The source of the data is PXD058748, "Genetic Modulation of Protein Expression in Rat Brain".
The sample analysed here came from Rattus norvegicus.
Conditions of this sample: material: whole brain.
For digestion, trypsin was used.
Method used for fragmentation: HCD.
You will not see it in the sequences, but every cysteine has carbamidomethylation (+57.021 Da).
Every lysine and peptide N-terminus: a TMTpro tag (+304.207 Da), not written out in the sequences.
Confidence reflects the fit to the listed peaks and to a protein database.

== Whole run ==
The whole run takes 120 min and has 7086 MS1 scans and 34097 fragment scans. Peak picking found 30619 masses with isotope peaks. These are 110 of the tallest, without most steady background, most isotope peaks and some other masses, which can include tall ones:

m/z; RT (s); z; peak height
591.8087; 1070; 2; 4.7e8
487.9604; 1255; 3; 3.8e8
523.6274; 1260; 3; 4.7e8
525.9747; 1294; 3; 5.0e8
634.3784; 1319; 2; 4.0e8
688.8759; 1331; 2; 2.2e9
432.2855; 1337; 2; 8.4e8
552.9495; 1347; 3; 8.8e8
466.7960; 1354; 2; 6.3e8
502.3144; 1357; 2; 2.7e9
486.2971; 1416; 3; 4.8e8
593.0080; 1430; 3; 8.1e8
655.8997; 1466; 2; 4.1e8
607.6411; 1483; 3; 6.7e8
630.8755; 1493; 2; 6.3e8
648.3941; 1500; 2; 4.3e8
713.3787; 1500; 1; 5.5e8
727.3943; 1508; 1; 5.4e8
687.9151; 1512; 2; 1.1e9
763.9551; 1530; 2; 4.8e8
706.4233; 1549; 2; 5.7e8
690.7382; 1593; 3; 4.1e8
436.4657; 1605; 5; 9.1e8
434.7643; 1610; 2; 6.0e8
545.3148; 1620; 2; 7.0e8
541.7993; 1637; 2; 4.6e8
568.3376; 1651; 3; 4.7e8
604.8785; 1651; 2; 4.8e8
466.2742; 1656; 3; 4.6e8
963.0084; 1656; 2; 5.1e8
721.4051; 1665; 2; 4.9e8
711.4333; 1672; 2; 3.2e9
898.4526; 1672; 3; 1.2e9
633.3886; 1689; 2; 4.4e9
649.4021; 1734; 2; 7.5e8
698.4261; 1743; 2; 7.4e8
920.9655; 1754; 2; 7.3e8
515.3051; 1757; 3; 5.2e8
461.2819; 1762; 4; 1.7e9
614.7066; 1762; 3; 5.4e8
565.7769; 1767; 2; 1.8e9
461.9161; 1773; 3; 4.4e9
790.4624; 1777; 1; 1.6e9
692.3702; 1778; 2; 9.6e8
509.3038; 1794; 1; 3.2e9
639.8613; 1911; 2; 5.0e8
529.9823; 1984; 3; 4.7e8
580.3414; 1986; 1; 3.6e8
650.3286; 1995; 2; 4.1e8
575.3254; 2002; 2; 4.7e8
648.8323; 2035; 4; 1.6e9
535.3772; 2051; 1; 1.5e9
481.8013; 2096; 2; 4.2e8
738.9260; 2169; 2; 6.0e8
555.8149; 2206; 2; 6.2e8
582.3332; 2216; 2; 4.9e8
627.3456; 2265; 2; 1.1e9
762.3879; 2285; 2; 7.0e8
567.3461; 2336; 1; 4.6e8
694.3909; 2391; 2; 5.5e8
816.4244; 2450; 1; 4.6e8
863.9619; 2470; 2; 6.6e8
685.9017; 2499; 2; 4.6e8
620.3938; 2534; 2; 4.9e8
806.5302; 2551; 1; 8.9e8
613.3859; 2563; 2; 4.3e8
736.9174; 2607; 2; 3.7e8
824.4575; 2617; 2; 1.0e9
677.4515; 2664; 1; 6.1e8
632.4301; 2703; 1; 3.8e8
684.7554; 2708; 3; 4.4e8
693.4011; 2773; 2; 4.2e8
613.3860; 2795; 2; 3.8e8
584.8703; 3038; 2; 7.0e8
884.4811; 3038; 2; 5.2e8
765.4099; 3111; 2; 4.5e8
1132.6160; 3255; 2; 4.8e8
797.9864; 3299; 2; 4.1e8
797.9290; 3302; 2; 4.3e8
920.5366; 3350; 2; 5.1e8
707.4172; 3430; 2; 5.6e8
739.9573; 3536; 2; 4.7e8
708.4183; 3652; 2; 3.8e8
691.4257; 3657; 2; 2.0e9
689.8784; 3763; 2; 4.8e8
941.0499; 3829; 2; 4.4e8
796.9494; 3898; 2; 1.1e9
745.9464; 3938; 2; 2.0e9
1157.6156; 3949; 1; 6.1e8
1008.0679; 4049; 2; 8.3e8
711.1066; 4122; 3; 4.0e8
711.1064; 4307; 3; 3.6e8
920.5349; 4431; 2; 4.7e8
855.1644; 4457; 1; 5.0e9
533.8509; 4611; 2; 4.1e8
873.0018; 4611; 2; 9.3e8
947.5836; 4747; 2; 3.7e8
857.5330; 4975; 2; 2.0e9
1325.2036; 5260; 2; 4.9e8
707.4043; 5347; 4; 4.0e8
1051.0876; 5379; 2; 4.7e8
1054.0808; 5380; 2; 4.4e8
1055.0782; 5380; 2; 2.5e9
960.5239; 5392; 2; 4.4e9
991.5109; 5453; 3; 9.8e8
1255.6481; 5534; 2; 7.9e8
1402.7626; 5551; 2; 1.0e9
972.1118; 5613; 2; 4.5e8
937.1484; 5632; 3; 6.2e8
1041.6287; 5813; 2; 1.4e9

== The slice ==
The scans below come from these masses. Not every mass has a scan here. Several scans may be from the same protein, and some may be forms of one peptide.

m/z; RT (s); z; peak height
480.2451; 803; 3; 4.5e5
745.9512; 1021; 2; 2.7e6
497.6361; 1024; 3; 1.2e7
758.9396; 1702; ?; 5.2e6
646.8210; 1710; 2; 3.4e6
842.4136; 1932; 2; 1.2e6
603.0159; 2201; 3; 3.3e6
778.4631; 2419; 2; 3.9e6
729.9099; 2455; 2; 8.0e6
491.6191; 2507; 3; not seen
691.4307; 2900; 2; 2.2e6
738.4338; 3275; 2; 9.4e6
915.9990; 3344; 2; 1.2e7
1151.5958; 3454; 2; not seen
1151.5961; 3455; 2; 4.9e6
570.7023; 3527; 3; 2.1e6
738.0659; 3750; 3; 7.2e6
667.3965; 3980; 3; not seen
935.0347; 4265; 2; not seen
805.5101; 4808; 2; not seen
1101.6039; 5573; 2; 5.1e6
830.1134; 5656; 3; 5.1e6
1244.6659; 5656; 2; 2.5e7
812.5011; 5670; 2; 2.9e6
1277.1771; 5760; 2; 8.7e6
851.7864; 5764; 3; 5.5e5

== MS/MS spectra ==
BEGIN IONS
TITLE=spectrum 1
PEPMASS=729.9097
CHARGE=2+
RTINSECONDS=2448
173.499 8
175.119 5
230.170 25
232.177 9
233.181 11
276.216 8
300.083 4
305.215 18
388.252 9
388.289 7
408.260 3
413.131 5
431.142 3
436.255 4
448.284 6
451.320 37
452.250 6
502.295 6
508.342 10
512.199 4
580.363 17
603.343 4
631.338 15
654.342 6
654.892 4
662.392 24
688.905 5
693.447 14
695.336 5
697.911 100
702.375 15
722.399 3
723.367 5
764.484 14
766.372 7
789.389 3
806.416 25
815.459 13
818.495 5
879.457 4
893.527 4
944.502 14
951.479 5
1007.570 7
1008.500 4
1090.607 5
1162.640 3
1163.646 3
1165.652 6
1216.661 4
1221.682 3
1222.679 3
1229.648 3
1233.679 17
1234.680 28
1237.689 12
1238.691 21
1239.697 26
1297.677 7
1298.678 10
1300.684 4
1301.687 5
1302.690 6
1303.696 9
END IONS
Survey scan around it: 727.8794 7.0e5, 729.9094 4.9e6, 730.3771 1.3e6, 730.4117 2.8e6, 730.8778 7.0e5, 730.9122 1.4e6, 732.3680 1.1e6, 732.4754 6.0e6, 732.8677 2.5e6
Shortlist:
* M(ox)NAEIEK: weak, 60%
* M(ox)NEAIEK: very weak, 15%
* something else: very weak, 25%
Fragment annotation (best match):
451.32	y1
580.36	y2
693.45	y3
893.53	y5
1007.57	y6
452.25	b1
766.37	b4
879.46	b5
1008.50	b6
502.30	b2-CH4SO
702.38	b4-CH4SO
815.46	b5-CH4SO
944.50	b6-CH4SO
697.91	parent-CH4SO++
305.22	cleaved tag

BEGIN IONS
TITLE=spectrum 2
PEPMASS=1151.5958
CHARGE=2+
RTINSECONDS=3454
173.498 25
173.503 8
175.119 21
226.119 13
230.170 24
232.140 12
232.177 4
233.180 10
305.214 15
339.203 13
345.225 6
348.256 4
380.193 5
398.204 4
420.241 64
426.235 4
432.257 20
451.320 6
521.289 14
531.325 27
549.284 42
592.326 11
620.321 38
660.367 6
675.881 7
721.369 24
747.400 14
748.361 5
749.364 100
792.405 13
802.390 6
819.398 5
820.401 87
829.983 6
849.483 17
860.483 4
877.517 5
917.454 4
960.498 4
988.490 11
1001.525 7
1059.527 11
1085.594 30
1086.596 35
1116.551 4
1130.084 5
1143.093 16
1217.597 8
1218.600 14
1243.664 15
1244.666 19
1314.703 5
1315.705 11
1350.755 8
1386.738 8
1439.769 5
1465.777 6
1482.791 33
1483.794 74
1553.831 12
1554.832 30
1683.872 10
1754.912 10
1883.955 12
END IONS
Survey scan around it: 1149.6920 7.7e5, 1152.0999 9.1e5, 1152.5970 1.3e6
Shortlist:
* DEAEAPAAGTPQLSEVSLGR: very strong, 99%
Fragment annotation:
175.12	y1
232.14	y2
345.23	y3
432.26	y4
531.33	y5
660.37	y6
747.40	y7
860.48	y8
1085.59	y10
1243.66	y12
1314.70	y13
1482.79	y15
1553.83	y16
420.24	b1
549.28	b2
620.32	b3
749.36	b4
820.40	b5
917.45	b6
988.49	b7
1059.53	b8
1116.55	b9
1217.60	b10
1465.78	y15-NH3
802.39	b5-H2O
521.29	a2
592.33	a3
721.37	a4
792.41	a5
960.50	a7
1143.09	parent-NH3++
226.12	int(PQ)
339.20	int(PQL)
398.20	int(PAAGT)
426.24	int(PQLS)
305.21	cleaved tag
1086.60	y10 isotope
1244.67	y12 isotope

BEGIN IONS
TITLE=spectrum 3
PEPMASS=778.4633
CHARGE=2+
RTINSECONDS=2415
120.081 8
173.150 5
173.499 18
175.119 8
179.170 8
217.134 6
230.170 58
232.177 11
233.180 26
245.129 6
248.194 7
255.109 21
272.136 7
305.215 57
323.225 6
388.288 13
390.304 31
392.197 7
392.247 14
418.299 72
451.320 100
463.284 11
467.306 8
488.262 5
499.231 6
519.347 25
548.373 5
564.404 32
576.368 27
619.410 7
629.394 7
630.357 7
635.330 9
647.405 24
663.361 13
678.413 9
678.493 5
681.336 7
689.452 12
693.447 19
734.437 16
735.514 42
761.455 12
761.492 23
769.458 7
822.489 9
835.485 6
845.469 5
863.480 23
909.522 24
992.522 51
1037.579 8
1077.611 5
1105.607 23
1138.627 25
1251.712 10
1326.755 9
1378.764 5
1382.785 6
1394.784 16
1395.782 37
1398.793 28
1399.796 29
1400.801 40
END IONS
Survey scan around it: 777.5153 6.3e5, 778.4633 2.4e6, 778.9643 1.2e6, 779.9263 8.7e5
Shortlist:
* LTQSEEIK: very strong, 99%
Fragment annotation:
451.32	y1
564.40	y2
693.45	y3
822.49	y4
909.52	y5
1037.58	y6
1138.63	y7
418.30	b1
519.35	b2
647.41	b3
734.44	b4
863.48	b5
992.52	b6
1105.61	b7
629.39	b3-H2O
845.47	b5-H2O
390.30	a1
619.41	a3
835.49	a5
1077.61	a7
769.46	parent-H2O++
305.22	cleaved tag

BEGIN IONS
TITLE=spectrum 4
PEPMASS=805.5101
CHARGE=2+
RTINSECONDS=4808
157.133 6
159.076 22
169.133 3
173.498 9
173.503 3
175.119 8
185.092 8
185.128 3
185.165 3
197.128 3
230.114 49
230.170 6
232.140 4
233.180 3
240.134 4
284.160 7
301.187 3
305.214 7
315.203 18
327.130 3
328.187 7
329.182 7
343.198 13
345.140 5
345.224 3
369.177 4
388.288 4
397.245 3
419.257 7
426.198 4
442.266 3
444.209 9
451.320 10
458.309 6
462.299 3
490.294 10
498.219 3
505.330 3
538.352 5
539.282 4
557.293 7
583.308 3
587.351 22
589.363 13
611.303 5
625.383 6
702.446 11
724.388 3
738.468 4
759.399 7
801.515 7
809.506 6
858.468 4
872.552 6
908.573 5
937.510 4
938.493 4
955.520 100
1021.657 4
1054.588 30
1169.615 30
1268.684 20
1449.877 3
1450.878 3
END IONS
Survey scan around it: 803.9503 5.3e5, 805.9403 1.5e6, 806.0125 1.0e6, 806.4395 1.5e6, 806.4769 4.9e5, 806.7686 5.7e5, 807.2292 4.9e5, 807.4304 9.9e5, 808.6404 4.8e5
Shortlist:
* NAVIVALSSK: very strong, 99%
Fragment annotation:
451.32	y1
538.35	y2
625.38	y3
738.47	y4
809.51	y5
908.57	y6
1021.66	y7
419.26	b1
490.29	b2
589.36	b3
702.45	b4
801.52	b5
872.55	b6
462.30	a2
305.21	cleaved tag

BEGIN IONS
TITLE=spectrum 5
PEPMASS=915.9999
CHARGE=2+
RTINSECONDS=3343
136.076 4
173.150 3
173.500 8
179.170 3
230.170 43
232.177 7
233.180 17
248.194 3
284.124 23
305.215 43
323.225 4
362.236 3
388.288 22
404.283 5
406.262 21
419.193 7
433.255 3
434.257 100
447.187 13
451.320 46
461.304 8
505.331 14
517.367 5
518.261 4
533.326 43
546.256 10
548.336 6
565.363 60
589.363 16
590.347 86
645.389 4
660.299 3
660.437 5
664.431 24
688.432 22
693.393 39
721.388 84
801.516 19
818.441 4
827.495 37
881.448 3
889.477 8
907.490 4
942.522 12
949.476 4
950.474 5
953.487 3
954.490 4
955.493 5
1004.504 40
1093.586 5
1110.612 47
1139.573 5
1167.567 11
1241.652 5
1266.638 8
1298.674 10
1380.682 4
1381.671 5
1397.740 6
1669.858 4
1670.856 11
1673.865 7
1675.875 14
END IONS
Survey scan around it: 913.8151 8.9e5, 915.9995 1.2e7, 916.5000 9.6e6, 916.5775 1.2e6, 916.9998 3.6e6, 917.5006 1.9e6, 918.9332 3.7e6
Shortlist:
* EVGMPADYVNK: very strong, 99%
Fragment annotation:
451.32	y1
565.36	y2
664.43	y3
827.50	y4
942.52	y5
1110.61	y7
1241.65	y8
1298.67	y9
1397.74	y10
434.26	b1
533.33	b2
590.35	b3
721.39	b4
818.44	b5
889.48	b6
1004.50	b7
1167.57	b8
1266.64	b9
1380.68	b10
548.34	y2-NH3
1093.59	y7-NH3
406.26	a1
505.33	a2
693.39	a4
1139.57	a8
907.49	parent-NH3++
284.12	int(PAD)
447.19	int(PADY)
546.26	int(PADYV)
660.30	int(PADYVN)
136.08	imm(Y)
305.22	cleaved tag

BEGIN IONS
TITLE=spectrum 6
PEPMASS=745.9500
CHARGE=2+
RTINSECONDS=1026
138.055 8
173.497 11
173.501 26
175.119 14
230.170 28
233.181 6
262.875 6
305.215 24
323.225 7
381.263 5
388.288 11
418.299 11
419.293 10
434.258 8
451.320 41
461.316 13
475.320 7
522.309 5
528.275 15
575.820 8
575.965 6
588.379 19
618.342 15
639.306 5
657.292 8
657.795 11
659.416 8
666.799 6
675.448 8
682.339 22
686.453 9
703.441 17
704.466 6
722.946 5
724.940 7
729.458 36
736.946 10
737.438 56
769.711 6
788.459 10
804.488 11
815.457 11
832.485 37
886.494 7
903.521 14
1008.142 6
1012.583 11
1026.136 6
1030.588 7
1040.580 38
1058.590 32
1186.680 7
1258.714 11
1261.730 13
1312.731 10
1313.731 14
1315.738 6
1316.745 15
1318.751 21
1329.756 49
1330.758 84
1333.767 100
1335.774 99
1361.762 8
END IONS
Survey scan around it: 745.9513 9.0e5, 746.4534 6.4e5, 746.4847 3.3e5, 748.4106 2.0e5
Shortlist:
* RLEEAHK: strong, 95%
Fragment annotation:
451.32	y1
588.38	y2
659.42	y3
788.46	y4
1030.59	y6
461.32	b1
703.44	b3
832.49	b4
903.52	b5
1040.58	b6
1012.58	y6-H2O
815.46	b4-NH3
886.49	b5-NH3
675.45	a3
804.49	a4
736.95	parent-H2O++
737.44	parent-NH3++
305.22	cleaved tag

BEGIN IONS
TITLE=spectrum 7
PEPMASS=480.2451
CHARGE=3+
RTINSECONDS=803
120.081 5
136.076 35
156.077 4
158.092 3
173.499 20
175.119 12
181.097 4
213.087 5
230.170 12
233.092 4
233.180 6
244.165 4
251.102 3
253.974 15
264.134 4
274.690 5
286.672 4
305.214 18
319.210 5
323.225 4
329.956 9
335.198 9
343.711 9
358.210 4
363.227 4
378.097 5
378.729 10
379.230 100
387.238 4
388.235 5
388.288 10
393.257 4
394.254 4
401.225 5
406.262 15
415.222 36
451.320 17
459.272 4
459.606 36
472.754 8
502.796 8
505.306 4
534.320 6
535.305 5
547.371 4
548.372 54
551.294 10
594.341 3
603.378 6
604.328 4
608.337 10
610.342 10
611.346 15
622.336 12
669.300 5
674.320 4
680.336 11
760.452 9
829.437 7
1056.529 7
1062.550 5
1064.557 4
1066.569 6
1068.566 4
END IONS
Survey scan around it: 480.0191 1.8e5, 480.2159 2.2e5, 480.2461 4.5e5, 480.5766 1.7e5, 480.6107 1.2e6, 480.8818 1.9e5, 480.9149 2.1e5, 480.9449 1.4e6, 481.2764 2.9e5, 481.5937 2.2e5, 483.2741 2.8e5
Shortlist:
* TESHEQTFR: strong, 90%
Fragment annotation:
175.12	y1
551.29	y4
680.34	y5
406.26	b1
535.31	b2
622.34	b3
158.09	y1-NH3
604.33	b3-H2O
594.34	a3
120.08	imm(F)
305.21	cleaved tag

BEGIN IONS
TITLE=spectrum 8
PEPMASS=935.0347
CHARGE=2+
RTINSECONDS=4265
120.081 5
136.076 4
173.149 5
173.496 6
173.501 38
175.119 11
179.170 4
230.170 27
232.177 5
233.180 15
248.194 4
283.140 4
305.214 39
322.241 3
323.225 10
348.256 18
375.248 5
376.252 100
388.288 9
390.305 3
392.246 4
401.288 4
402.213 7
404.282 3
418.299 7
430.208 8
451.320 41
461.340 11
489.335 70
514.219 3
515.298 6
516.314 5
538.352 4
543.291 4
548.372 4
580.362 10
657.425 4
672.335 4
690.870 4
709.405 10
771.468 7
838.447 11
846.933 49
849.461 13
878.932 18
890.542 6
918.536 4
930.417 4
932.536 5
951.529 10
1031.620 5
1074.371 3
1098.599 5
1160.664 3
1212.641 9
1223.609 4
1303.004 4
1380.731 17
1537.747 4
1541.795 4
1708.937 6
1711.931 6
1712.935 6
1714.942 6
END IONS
Shortlist:
* ALPAGGFIEEEK: very strong, 99%
Fragment annotation:
451.32	y1
580.36	y2
709.41	y3
838.45	y4
951.53	y5
1098.60	y6
1212.64	y8
1380.73	y10
690.87	y10++
376.25	b1
489.34	b2
657.43	b4
771.47	b6
918.54	b7
1031.62	b8
1160.66	b9
348.26	a1
461.34	a2
890.54	a7
283.14	int(PAGG)
430.21	int(PAGGF)
543.29	int(PAGGFI)
120.08	imm(F)
305.21	cleaved tag

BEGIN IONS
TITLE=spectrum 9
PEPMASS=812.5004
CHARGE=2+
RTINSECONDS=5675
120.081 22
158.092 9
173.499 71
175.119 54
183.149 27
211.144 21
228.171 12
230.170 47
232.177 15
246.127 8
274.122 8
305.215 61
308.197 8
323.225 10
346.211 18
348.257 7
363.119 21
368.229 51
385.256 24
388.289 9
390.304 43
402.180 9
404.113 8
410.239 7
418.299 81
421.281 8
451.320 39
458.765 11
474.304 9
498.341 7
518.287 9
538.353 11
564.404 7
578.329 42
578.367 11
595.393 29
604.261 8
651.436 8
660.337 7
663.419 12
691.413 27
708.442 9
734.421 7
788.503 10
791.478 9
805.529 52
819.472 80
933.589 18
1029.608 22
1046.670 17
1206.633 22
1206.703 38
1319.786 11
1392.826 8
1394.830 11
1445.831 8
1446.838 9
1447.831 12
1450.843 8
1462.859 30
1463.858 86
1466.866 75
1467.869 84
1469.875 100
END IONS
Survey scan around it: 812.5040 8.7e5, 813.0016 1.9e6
Shortlist:
* LCLQPLPLPLR: very strong, 99%
Fragment annotation:
175.12	y1
385.26	y3
498.34	y4
595.39	y5
805.53	y7
933.59	y8
1046.67	y9
1206.70	y10
418.30	b1
578.33	b2
691.41	b3
819.47	b4
1029.61	b6
158.09	y1-NH3
368.23	y3-NH3
578.37	y5-NH3
788.50	y7-NH3
390.30	a1
663.42	a3
791.48	a4
308.20	int(PLP)
402.18	int(CLQ)
421.28	int(PLPL)
305.22	cleaved tag

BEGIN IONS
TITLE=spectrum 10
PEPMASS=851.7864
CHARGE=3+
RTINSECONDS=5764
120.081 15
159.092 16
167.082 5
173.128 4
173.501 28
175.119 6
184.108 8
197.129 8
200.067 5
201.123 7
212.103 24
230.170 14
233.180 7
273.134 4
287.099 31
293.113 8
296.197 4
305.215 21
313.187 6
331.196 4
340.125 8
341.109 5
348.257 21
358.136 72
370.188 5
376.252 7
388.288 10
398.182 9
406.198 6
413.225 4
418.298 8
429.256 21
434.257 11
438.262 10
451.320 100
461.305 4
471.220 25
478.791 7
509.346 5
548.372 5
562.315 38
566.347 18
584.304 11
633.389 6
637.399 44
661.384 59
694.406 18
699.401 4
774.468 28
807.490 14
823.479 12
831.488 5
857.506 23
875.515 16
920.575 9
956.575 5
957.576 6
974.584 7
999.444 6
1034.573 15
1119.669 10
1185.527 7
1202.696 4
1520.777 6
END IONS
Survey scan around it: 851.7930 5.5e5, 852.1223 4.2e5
Shortlist:
* AGEVITVLDDSDPNWWK: very strong, 99%
Fragment annotation:
451.32	y1
637.40	y2
823.48	y3
1034.57	y5
376.25	b1
562.32	b3
661.38	b4
774.47	b5
875.52	b6
974.58	b7
1202.70	b9
857.51	b6-H2O
956.58	b7-H2O
348.26	a1
633.39	a4
173.13	int(TV-CO)
184.11	int(PN-CO)
201.12	int(TV)
212.10	int(PN)
398.18	int(PNW)
159.09	imm(W)
305.22	cleaved tag

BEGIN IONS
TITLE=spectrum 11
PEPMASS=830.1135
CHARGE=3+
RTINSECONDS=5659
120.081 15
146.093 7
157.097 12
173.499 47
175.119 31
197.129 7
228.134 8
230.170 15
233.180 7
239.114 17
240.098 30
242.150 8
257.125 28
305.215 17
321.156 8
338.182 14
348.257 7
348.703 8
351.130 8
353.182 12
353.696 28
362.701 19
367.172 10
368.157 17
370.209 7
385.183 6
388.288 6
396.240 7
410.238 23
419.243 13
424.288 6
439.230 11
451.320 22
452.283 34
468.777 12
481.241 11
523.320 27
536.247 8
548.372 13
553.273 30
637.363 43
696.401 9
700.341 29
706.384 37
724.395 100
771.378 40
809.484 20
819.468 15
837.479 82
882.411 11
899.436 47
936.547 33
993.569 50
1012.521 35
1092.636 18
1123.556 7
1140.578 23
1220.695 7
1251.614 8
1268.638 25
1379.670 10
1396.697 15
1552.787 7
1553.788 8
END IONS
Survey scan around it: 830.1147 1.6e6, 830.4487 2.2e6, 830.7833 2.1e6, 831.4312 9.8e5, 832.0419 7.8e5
Shortlist:
* FANSLVGVQQQLQAFNTYR: very strong, 99%
Fragment annotation:
175.12	y1
338.18	y2
439.23	y3
553.27	y4
700.34	y5
771.38	y6
899.44	y7
1012.52	y8
1140.58	y9
1268.64	y10
1396.70	y11
1552.79	y13
452.28	b1
523.32	b2
637.36	b3
724.40	b4
837.48	b5
936.55	b6
993.57	b7
1092.64	b8
1220.70	b9
321.16	y2-NH3
536.25	y4-NH3
882.41	y7-NH3
1123.56	y9-NH3
1251.61	y10-NH3
1379.67	y11-NH3
706.38	b4-H2O
819.47	b5-H2O
424.29	a1
696.40	a4
809.48	a5
157.10	int(VG)
228.13	int(VQ)
242.15	int(QL)
257.13	int(QQ)
370.21	int(QQL)
385.18	int(QQQ)
120.08	imm(F)
305.22	cleaved tag
1553.79	y13 isotope

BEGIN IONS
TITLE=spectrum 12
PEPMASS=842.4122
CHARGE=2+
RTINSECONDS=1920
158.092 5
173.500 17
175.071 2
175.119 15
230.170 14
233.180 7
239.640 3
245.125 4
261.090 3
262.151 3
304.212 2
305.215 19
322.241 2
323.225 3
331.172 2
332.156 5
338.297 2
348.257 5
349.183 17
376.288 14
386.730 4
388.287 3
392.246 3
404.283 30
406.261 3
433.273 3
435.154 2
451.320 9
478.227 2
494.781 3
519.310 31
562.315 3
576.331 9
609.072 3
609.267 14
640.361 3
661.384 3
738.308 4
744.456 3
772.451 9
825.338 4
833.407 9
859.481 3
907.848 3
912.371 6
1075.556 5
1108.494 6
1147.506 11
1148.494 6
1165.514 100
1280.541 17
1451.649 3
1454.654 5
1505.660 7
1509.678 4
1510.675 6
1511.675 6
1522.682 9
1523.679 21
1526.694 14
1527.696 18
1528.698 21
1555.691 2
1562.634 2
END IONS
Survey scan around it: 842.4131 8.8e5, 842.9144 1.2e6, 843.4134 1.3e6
Shortlist:
* VDGPVSSEMESSR: very strong, 99%
Fragment annotation:
175.12	y1
262.15	y2
349.18	y3
478.23	y4
609.27	y5
738.31	y6
825.34	y7
912.37	y8
1108.49	y10
1165.51	y11
1280.54	y12
404.28	b1
519.31	b2
576.33	b3
772.45	b5
859.48	b6
1075.56	b8
158.09	y1-NH3
245.13	y2-NH3
331.17	y3-H2O
332.16	y3-NH3
1147.51	y11-H2O
1148.49	y11-NH3
376.29	a1
744.46	a5
833.41	parent-H2O++
175.07	int(SS)
261.09	int(EM)
435.15	int(SSEM)
305.22	cleaved tag

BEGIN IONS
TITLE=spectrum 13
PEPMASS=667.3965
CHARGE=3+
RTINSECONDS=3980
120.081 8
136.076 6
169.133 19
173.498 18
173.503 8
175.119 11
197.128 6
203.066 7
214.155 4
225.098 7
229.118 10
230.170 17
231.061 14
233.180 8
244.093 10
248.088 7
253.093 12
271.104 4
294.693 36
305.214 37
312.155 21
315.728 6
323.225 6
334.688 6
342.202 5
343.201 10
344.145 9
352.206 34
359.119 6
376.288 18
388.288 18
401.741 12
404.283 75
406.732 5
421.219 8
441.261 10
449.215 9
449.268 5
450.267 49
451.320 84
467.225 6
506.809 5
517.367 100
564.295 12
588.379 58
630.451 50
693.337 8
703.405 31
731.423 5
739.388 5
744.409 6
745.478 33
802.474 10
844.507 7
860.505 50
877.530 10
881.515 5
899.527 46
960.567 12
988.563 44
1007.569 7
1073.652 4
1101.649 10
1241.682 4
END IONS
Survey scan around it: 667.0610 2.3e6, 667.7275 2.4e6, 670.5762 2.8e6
Shortlist:
* VIIDDQLPVDHK: very strong, 99%
Fragment annotation:
451.32	y1
588.38	y2
294.69	y2++
703.41	y3
352.21	y3++
802.47	y4
401.74	y4++
899.53	y5
450.27	y5++
506.81	y6++
404.28	b1
517.37	b2
630.45	b3
745.48	b4
860.51	b5
988.56	b6
1101.65	b7
343.20	y3-H2O++
881.52	y5-H2O
441.26	y5-H2O++
376.29	a1
960.57	a6
1073.65	a7
169.13	int(PV-CO)
197.13	int(PV)
203.07	int(DD-CO)
225.10	int(DH-CO)
229.12	int(ID)
231.06	int(DD)
244.09	int(DQ)
253.09	int(DH)
312.16	int(PVD)
342.20	int(IID)
344.15	int(IDD)
359.12	int(DDQ)
449.22	int(PVDH)
305.21	cleaved tag

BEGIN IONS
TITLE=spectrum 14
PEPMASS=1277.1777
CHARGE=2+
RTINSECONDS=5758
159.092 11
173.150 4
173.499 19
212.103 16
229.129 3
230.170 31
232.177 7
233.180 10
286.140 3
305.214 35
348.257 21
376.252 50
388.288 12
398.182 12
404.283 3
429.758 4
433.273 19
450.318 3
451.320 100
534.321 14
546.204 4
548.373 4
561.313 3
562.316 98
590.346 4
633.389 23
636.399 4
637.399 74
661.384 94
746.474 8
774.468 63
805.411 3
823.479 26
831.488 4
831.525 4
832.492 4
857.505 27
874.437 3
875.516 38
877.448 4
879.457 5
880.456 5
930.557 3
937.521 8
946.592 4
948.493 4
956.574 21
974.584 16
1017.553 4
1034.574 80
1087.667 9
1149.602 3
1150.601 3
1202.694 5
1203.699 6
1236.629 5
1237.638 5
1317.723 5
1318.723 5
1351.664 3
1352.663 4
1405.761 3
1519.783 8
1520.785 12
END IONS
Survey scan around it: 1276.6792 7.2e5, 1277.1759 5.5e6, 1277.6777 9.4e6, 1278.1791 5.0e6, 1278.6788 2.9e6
Same neutral mass as scan 10, at another charge and at about the same time. The peaks in common include that scan's b5, b6, b7, b9, y1, y2, y3 and y5.
Shortlist:
* AGEVITVLDDSDPNWWK: very strong, 99%
Fragment annotation:
451.32	y1
637.40	y2
823.48	y3
937.52	y4
1034.57	y5
1149.60	y6
1236.63	y7
1351.66	y8
376.25	b1
433.27	b2
562.32	b3
661.38	b4
774.47	b5
875.52	b6
974.58	b7
1087.67	b8
1202.69	b9
1317.72	b10
1519.78	b12
1017.55	y5-NH3
857.51	b6-H2O
956.57	b7-H2O
348.26	a1
534.32	a3
633.39	a4
746.47	a5
946.59	a7
212.10	int(PN)
286.14	int(GEV)
398.18	int(PNW)
159.09	imm(W)
305.21	cleaved tag
1150.60	y6 isotope
1203.70	b9 isotope
1237.64	y7 isotope
1318.72	b10 isotope
1352.66	y8 isotope
1520.79	b12 isotope

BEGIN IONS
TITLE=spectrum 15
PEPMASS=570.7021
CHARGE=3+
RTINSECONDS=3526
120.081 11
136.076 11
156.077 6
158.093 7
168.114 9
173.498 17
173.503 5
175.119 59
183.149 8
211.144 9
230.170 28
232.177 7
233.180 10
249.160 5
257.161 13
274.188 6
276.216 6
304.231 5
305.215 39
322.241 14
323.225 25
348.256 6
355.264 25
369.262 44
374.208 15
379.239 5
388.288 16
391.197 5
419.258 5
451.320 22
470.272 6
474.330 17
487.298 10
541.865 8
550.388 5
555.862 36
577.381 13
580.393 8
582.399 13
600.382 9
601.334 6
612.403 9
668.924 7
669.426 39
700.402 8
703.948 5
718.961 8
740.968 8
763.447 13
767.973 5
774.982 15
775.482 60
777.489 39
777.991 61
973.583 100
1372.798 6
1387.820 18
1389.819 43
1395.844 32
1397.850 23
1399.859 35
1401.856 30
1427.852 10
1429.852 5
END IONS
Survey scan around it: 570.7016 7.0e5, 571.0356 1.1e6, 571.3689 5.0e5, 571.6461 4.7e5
Shortlist:
* KPIYINVVR: very strong, 99%
Fragment annotation:
175.12	y1
274.19	y2
487.30	y4
600.38	y5
763.45	y6
973.58	y8
369.26	b1++
474.33	b3++
555.86	b4++
612.40	b5++
669.43	b6++
718.96	b7++
158.09	y1-NH3
257.16	y2-NH3
470.27	y4-NH3
374.21	int(PIY)
391.20	int(YIN)
601.33	int(PIYIN)
700.40	int(PIYINV)
136.08	imm(Y)
305.22	cleaved tag

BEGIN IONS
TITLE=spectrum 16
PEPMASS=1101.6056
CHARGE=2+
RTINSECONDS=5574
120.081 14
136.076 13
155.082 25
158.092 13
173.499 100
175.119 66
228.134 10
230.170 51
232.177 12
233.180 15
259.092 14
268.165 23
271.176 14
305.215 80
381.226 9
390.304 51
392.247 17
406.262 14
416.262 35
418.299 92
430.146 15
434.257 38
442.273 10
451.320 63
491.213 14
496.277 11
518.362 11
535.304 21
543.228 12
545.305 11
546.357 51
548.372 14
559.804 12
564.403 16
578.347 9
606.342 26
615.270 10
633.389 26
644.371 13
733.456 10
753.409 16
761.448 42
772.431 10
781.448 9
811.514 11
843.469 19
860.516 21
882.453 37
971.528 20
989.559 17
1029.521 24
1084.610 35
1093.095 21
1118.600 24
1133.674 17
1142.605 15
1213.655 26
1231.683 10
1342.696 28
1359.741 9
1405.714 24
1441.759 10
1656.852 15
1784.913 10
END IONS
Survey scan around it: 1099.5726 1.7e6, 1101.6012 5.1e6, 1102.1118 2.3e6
Shortlist:
* LQSQVEELQAQVEQLR: very strong, 99%
Fragment annotation:
175.12	y1
416.26	y3
545.31	y4
644.37	y5
772.43	y6
843.47	y7
971.53	y8
1084.61	y9
1213.66	y10
1342.70	y11
1441.76	y12
1656.85	y14
1784.91	y15
418.30	b1
546.36	b2
633.39	b3
761.45	b4
860.52	b5
989.56	b6
1118.60	b7
1231.68	b8
1359.74	b9
158.09	y1-NH3
271.18	y2-NH3
390.30	a1
518.36	a2
733.46	a4
1093.10	parent-NH3++
228.13	int(QV)
259.09	int(EE)
305.22	cleaved tag

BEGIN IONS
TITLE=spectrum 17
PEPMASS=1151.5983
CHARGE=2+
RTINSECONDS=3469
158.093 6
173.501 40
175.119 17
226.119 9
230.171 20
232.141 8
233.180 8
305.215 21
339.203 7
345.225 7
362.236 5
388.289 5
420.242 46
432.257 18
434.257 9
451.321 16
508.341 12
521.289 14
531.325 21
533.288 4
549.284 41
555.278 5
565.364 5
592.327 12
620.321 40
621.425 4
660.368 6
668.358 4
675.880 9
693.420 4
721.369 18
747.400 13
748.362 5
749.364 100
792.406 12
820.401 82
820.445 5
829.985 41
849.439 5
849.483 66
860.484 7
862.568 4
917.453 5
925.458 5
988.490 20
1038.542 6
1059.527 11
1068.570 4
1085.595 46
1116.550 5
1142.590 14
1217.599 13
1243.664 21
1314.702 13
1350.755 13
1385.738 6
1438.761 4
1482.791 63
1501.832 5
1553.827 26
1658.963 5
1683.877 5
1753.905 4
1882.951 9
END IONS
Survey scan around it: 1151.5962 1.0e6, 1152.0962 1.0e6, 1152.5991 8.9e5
The same precursor as scan 2 and at about the same time. The peaks in common include that scan's y6, y7, y8, y10, y12, y13, y15 and y16.
Shortlist:
* DEAEAPAAGTPQLSEVSLGR: very strong, 99%
Fragment annotation:
175.12	y1
232.14	y2
345.23	y3
432.26	y4
531.33	y5
660.37	y6
747.40	y7
860.48	y8
1085.60	y10
1243.66	y12
1314.70	y13
1385.74	y14
1482.79	y15
1553.83	y16
1753.91	y18
1882.95	y19
420.24	b1
549.28	b2
620.32	b3
749.36	b4
820.40	b5
917.45	b6
988.49	b7
1059.53	b8
1116.55	b9
1217.60	b10
158.09	y1-NH3
1068.57	y10-NH3
521.29	a2
592.33	a3
721.37	a4
792.41	a5
1142.59	parent-H2O++
226.12	int(PQ)
339.20	int(PQL)
555.28	int(PQLSE)
305.22	cleaved tag

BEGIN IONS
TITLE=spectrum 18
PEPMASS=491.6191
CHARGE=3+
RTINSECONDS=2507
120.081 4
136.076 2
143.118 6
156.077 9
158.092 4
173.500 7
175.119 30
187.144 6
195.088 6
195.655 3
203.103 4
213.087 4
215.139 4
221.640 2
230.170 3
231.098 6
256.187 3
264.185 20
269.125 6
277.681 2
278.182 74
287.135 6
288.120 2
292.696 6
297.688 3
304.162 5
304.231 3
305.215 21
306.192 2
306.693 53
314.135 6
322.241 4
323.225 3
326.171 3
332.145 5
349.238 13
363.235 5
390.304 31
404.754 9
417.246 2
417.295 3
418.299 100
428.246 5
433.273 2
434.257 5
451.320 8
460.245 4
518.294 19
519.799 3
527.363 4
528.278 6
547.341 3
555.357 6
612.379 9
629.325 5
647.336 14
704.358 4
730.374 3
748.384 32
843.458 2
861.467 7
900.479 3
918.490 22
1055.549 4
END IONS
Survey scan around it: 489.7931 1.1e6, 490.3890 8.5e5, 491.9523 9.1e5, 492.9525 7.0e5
Shortlist:
* IHGLTETIER: very strong, 99%
Fragment annotation:
175.12	y1
304.16	y2
417.25	y3
518.29	y4
647.34	y5
748.38	y6
861.47	y7
918.49	y8
1055.55	y9
528.28	y9++
418.30	b1
555.36	b2
278.18	b2++
612.38	b3
306.69	b3++
363.24	b4++
158.09	y1-NH3
287.14	y2-NH3
629.33	y5-H2O
730.37	y6-H2O
843.46	y7-H2O
900.48	y8-H2O
297.69	b3-H2O++
404.75	b5-H2O++
519.80	b7-H2O++
390.30	a1
527.36	a2
187.14	int(LT-CO)
195.09	int(HG)
203.10	int(TE-CO)
213.09	int(TE-H2O)
215.14	int(LT)
231.10	int(TE)
314.14	int(TET-H2O)
332.15	int(TET)
305.22	cleaved tag

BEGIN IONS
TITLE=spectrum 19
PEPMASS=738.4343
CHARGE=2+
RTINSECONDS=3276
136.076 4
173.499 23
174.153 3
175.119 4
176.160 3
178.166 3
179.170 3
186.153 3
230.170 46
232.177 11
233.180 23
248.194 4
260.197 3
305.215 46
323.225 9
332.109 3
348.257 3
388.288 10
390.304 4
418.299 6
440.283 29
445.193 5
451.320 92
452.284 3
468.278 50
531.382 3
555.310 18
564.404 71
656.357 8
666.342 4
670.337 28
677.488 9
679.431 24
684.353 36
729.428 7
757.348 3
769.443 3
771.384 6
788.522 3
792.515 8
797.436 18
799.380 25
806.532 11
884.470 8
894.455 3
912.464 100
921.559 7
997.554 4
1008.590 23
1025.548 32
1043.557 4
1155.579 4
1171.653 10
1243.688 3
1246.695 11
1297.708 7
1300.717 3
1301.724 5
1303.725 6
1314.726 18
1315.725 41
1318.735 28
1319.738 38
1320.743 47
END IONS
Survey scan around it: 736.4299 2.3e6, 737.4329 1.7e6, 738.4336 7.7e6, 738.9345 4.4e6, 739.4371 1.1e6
Shortlist:
* YSDELLK: very strong, 99%
Fragment annotation:
451.32	y1
564.40	y2
677.49	y3
806.53	y4
921.56	y5
1008.59	y6
468.28	b1
555.31	b2
670.34	b3
799.38	b4
912.46	b5
1025.55	b6
788.52	y4-H2O
894.46	b5-H2O
440.28	a1
771.38	a4
884.47	a5
997.55	a6
729.43	parent-H2O++
332.11	int(SDE)
445.19	int(SDEL)
136.08	imm(Y)
305.22	cleaved tag

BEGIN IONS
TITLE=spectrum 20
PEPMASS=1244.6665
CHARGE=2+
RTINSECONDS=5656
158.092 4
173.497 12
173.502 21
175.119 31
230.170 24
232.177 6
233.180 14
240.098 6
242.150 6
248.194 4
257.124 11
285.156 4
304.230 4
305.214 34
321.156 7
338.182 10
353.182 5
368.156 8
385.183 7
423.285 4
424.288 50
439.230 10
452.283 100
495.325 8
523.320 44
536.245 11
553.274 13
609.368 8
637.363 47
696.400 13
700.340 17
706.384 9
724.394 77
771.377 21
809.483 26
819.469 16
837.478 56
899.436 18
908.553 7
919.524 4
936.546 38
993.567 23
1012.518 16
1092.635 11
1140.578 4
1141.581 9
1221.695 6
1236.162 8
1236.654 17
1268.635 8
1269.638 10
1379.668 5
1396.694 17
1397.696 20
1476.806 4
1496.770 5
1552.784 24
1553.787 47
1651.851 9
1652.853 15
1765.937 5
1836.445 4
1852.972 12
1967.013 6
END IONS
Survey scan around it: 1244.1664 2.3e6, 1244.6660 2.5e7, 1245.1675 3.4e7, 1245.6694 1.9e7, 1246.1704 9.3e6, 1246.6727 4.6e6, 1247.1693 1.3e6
The same neutral mass as scan 11, at another charge and at about the same time. Recurring here: that scan's y5, y6, y7, y8, y9, y10, y11 and y13.
Shortlist:
* FANSLVGVQQQLQAFNTYR: very strong, 99%
Fragment annotation:
175.12	y1
338.18	y2
439.23	y3
553.27	y4
700.34	y5
771.38	y6
899.44	y7
1012.52	y8
1140.58	y9
1268.64	y10
1396.69	y11
1552.78	y13
1651.85	y14
452.28	b1
523.32	b2
637.36	b3
724.39	b4
837.48	b5
936.55	b6
993.57	b7
1092.64	b8
1476.81	b11
158.09	y1-NH3
321.16	y2-NH3
536.25	y4-NH3
1379.67	y11-NH3
706.38	b4-H2O
819.47	b5-H2O
919.52	b6-NH3
424.29	a1
495.33	a2
609.37	a3
696.40	a4
809.48	a5
908.55	a6
1236.16	parent-NH3++
242.15	int(QL)
257.12	int(QQ)
285.16	int(GVQ)
385.18	int(QQQ)
305.21	cleaved tag
1236.65	parent-NH3++ isotope
1269.64	y10 isotope
1397.70	y11 isotope
1652.85	y14 isotope

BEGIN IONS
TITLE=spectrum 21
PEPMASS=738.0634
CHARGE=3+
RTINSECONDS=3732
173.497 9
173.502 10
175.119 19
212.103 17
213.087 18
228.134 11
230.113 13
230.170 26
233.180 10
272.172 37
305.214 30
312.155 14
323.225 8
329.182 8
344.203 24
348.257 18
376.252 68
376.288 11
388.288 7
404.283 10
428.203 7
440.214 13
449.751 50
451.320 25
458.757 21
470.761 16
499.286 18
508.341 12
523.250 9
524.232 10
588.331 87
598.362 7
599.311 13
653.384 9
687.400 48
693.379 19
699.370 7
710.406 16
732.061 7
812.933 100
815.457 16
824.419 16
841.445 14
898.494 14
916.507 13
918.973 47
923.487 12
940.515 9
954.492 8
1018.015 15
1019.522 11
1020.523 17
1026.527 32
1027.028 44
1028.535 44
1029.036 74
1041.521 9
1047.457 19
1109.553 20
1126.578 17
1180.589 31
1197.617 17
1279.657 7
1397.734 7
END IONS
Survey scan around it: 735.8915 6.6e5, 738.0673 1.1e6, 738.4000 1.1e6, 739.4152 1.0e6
Shortlist:
* APDVQTVAGEVMGPQRPR: very strong, 99%
Fragment annotation:
175.12	y1
272.17	y2
653.38	y5
710.41	y6
841.45	y7
940.52	y8
470.76	y8++
1126.58	y10
1197.62	y11
599.31	y11++
1397.73	y13
699.37	y13++
812.93	y15++
918.97	y17++
376.25	b1
588.33	b3
687.40	b4
815.46	b5
916.51	b6
693.38	y6-NH3
824.42	y7-NH3
923.49	y8-NH3
1109.55	y10-NH3
1180.59	y11-NH3
1279.66	y12-NH3
898.49	b6-H2O
348.26	a1
732.06	parent-H2O+++
212.10	int(QT-H2O)
213.09	int(PD)
228.13	int(VQ)
230.11	int(QT)
312.16	int(PDV)
329.18	int(VQT)
440.21	int(PDVQ)
305.21	cleaved tag

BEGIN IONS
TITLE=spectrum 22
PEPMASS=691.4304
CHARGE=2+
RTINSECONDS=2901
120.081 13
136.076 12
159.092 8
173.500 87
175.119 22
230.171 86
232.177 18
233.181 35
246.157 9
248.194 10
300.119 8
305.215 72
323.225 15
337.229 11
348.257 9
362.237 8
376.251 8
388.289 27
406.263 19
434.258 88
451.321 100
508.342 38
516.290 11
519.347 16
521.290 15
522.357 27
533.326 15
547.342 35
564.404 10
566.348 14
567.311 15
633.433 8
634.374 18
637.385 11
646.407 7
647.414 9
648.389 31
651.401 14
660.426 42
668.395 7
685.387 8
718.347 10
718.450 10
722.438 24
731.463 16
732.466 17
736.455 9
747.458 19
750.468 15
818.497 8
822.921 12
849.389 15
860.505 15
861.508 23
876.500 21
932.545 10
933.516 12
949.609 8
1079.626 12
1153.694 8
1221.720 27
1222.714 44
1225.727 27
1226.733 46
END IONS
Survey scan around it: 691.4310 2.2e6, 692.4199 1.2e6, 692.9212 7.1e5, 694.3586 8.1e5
Shortlist:
* ELIAEAK: weak, 60%
* ELLAEAK: very weak, 35%
Fragment annotation (best match):
451.32	y1
522.36	y2
651.40	y3
722.44	y4
434.26	b1
547.34	b2
660.43	b3
731.46	b4
860.51	b5
634.37	y3-NH3
818.50	y5-NH3
406.26	a1
519.35	a2
305.22	cleaved tag
Probably co-isolated: TIELDGK, charge 2, m/z 692.42; its peaks: y2 508.34, b3 648.39, y4 736.46, b5 876.50, b6 933.52

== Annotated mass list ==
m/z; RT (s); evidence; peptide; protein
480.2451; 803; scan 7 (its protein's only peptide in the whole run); TESHEQTFR; Habp2 (rests on one peptide)
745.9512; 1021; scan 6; RLEEAHK; Sptbn1
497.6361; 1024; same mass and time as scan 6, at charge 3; RLEEAHK; Sptbn1
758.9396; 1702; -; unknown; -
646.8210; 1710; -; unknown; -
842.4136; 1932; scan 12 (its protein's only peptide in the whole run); VDGPVSSEMESSR; Mia2 (rests on one peptide)
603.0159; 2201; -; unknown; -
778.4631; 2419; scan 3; LTQSEEIK; Slk
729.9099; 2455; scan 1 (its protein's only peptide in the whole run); M(ox)NAEIEK (uncertain); Ccdc40, if the peptide is right (rests on one peptide)
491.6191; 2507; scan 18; IHGLTETIER; Cdr2l
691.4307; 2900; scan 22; ELIAEAK (I or L uncertain); Slk (or a close relative)
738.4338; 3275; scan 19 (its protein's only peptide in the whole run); YSDELLK; Qng1 (rests on one peptide)
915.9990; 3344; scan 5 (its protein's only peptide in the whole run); EVGMPADYVNK; Cul5 (rests on one peptide)
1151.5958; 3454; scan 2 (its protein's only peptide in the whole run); DEAEAPAAGTPQLSEVSLGR; Pitpnm3 (rests on one peptide)
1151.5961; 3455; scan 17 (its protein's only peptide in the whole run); DEAEAPAAGTPQLSEVSLGR; Pitpnm3 (rests on one peptide)
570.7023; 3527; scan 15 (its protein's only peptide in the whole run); KPIYINVVR; Hs2st1 (rests on one peptide)
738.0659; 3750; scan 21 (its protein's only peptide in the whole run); APDVQTVAGEVMGPQRPR; Wdr44 (rests on one peptide)
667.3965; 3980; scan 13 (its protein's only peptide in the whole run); VIIDDQLPVDHK; Capn7 (rests on one peptide)
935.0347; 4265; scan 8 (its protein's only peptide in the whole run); ALPAGGFIEEEK; Rbm27 (rests on one peptide)
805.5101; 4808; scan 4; NAVIVALSSK; Ube2k
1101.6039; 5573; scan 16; LQSQVEELQAQVEQLR; Cdr2l
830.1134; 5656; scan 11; FANSLVGVQQQLQAFNTYR; Sptbn1
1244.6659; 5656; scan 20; FANSLVGVQQQLQAFNTYR; Sptbn1
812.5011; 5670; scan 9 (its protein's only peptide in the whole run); LCLQPLPLPLR; Fndc10 (rests on one peptide)
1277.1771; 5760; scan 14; AGEVITVLDDSDPNWWK; Stam
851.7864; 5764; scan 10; AGEVITVLDDSDPNWWK; Stam

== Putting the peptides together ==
- Scans 3 and 22: 2 peptides of STE20-like serine/threonine-protein kinase (Slk, O08815). These scans cover residues 302-308 and 483-490 of its 1206 residues. 1 of the peptides could also come from a close relative.
- Scans 6, 11 and 20: 2 peptides of Spectrin beta chain (Sptbn1, A6JQC5). These scans cover residues 330-348 and 1587-1593 of its 2363 residues.
- Scans 16 and 18: 2 peptides of Similar to paraneoplastic antigen (Predicted) (Cdr2l, A6HKM0). These scans cover residues 112-137 of its 466 residues.